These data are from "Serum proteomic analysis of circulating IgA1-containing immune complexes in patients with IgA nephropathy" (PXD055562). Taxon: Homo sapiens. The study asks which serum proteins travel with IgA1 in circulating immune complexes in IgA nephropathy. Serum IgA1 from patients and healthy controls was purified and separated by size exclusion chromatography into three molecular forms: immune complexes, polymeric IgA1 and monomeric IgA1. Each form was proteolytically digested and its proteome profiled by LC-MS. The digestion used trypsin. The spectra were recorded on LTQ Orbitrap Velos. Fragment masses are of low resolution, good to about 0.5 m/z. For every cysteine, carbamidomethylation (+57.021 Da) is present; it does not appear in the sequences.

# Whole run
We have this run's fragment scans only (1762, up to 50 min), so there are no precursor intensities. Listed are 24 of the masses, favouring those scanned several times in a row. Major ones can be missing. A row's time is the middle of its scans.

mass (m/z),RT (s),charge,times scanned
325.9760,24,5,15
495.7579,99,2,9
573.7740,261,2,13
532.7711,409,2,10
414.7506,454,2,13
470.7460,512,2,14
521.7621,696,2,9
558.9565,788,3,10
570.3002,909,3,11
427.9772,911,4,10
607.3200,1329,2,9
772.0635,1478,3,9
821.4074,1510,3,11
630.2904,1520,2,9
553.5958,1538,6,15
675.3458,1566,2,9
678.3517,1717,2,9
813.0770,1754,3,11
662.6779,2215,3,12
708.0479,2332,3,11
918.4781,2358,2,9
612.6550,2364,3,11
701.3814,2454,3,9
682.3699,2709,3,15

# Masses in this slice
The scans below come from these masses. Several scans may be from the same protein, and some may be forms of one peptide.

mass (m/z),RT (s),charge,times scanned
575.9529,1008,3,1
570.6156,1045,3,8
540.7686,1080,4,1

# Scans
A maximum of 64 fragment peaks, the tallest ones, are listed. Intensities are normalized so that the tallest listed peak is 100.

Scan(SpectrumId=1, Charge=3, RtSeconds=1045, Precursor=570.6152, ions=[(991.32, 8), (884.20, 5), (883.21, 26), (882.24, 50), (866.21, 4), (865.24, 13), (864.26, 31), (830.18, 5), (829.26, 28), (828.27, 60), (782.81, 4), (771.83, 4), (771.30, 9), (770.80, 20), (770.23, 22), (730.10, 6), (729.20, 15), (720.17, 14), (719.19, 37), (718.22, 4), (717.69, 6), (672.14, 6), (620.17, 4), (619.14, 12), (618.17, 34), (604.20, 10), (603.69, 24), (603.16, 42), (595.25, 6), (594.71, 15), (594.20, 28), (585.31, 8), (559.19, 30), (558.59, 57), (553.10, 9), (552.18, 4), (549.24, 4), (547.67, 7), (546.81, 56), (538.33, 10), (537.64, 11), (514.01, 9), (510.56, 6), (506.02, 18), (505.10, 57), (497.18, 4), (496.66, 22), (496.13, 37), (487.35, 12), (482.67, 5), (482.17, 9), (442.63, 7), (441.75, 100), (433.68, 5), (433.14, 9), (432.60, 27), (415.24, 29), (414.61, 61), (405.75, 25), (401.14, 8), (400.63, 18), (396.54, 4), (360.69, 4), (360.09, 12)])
Call: NVEVTVSVYDEDGKR, probability 90%
Assigned peaks:
  360.09 y3
  405.75 b8-H2O^2
  414.61 b8^2
  441.75 y7^2
  487.35 b9-H2O^2
  496.13 b9^2
  618.17 b11^2
  719.19 y6
  720.17 y6 isotope
  729.20 b7
  730.10 b7 isotope
  828.27 b8
  829.26 b8 isotope
  882.24 y7
  883.21 y7 isotope
  991.32 b9

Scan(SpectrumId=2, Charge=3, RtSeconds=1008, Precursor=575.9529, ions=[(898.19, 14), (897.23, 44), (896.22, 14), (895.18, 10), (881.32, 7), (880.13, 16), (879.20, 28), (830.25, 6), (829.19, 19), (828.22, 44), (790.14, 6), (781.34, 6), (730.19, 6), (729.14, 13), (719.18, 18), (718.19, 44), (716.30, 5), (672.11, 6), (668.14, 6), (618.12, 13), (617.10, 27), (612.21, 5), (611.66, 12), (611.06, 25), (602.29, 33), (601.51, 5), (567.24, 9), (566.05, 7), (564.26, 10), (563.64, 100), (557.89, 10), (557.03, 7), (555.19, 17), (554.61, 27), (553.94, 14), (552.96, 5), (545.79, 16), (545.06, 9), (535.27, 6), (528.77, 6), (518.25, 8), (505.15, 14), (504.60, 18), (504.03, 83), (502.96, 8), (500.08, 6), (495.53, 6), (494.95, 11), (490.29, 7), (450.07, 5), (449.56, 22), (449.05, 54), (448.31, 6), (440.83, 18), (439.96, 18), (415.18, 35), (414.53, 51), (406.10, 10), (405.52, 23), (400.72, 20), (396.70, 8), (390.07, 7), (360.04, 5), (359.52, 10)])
Call: VTAEMEGKYVINM(ox)PK, probability 35%
Assigned peaks:
  359.52 b7^2
  414.53 b8-H2O^2
  440.83 y7^2
  504.60 y8^2
  554.61 b10^2
  602.29 b11-H2O^2
  611.06 b11^2
  668.14 b12^2
  718.19 b7
  719.18 b7 isotope
  790.14 b14^2

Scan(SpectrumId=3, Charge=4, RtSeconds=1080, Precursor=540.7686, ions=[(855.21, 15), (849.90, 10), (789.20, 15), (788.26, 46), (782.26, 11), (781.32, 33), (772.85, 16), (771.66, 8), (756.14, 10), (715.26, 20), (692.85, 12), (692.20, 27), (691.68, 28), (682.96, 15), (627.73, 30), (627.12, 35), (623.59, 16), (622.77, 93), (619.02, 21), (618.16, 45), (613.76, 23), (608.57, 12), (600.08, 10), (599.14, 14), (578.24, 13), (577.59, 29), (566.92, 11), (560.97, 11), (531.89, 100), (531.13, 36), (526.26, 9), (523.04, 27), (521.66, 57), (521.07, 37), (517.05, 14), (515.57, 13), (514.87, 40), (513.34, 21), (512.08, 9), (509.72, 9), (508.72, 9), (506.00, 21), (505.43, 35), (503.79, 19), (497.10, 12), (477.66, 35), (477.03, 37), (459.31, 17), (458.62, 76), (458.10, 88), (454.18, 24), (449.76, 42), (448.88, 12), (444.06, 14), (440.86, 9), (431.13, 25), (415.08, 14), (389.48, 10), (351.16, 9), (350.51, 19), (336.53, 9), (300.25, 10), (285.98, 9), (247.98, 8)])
Call: SEIQAALEEAEGALELEETK, probability 90%
Assigned peaks:
  247.98 y2
  458.10 b4
  506.00 y4
  521.66 b10^2
  781.32 y14^2

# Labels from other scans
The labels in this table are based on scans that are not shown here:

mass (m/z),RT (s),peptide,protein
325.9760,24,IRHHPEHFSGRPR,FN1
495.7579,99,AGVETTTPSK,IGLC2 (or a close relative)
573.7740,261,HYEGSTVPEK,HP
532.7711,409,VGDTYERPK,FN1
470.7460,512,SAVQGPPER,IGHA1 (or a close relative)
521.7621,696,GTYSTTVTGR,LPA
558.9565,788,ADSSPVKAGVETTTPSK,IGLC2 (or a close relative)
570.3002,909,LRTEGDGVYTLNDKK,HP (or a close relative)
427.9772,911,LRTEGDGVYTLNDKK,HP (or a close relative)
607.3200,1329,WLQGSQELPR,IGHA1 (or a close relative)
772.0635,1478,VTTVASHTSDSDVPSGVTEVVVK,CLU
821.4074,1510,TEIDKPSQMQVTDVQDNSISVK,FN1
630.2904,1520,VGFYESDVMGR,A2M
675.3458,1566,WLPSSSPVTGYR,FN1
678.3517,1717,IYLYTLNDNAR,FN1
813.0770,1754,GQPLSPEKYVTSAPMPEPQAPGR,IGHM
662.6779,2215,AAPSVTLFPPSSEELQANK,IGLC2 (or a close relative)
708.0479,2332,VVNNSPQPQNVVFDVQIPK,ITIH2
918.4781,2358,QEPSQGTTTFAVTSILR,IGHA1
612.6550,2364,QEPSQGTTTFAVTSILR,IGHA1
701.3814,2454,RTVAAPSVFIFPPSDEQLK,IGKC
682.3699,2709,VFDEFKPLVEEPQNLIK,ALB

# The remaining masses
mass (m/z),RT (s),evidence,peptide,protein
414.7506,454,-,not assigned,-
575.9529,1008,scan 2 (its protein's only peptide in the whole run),VTAEMEGKYVINM(ox)PK (only a guess),"C19orf47, if the peptide is right (rests on one peptide)"
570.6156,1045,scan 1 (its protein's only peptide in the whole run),NVEVTVSVYDEDGKR,DOCK1 (rests on one peptide)
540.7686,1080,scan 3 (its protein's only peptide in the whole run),SEIQAALEEAEGALELEETK,MYH7B (rests on one peptide)
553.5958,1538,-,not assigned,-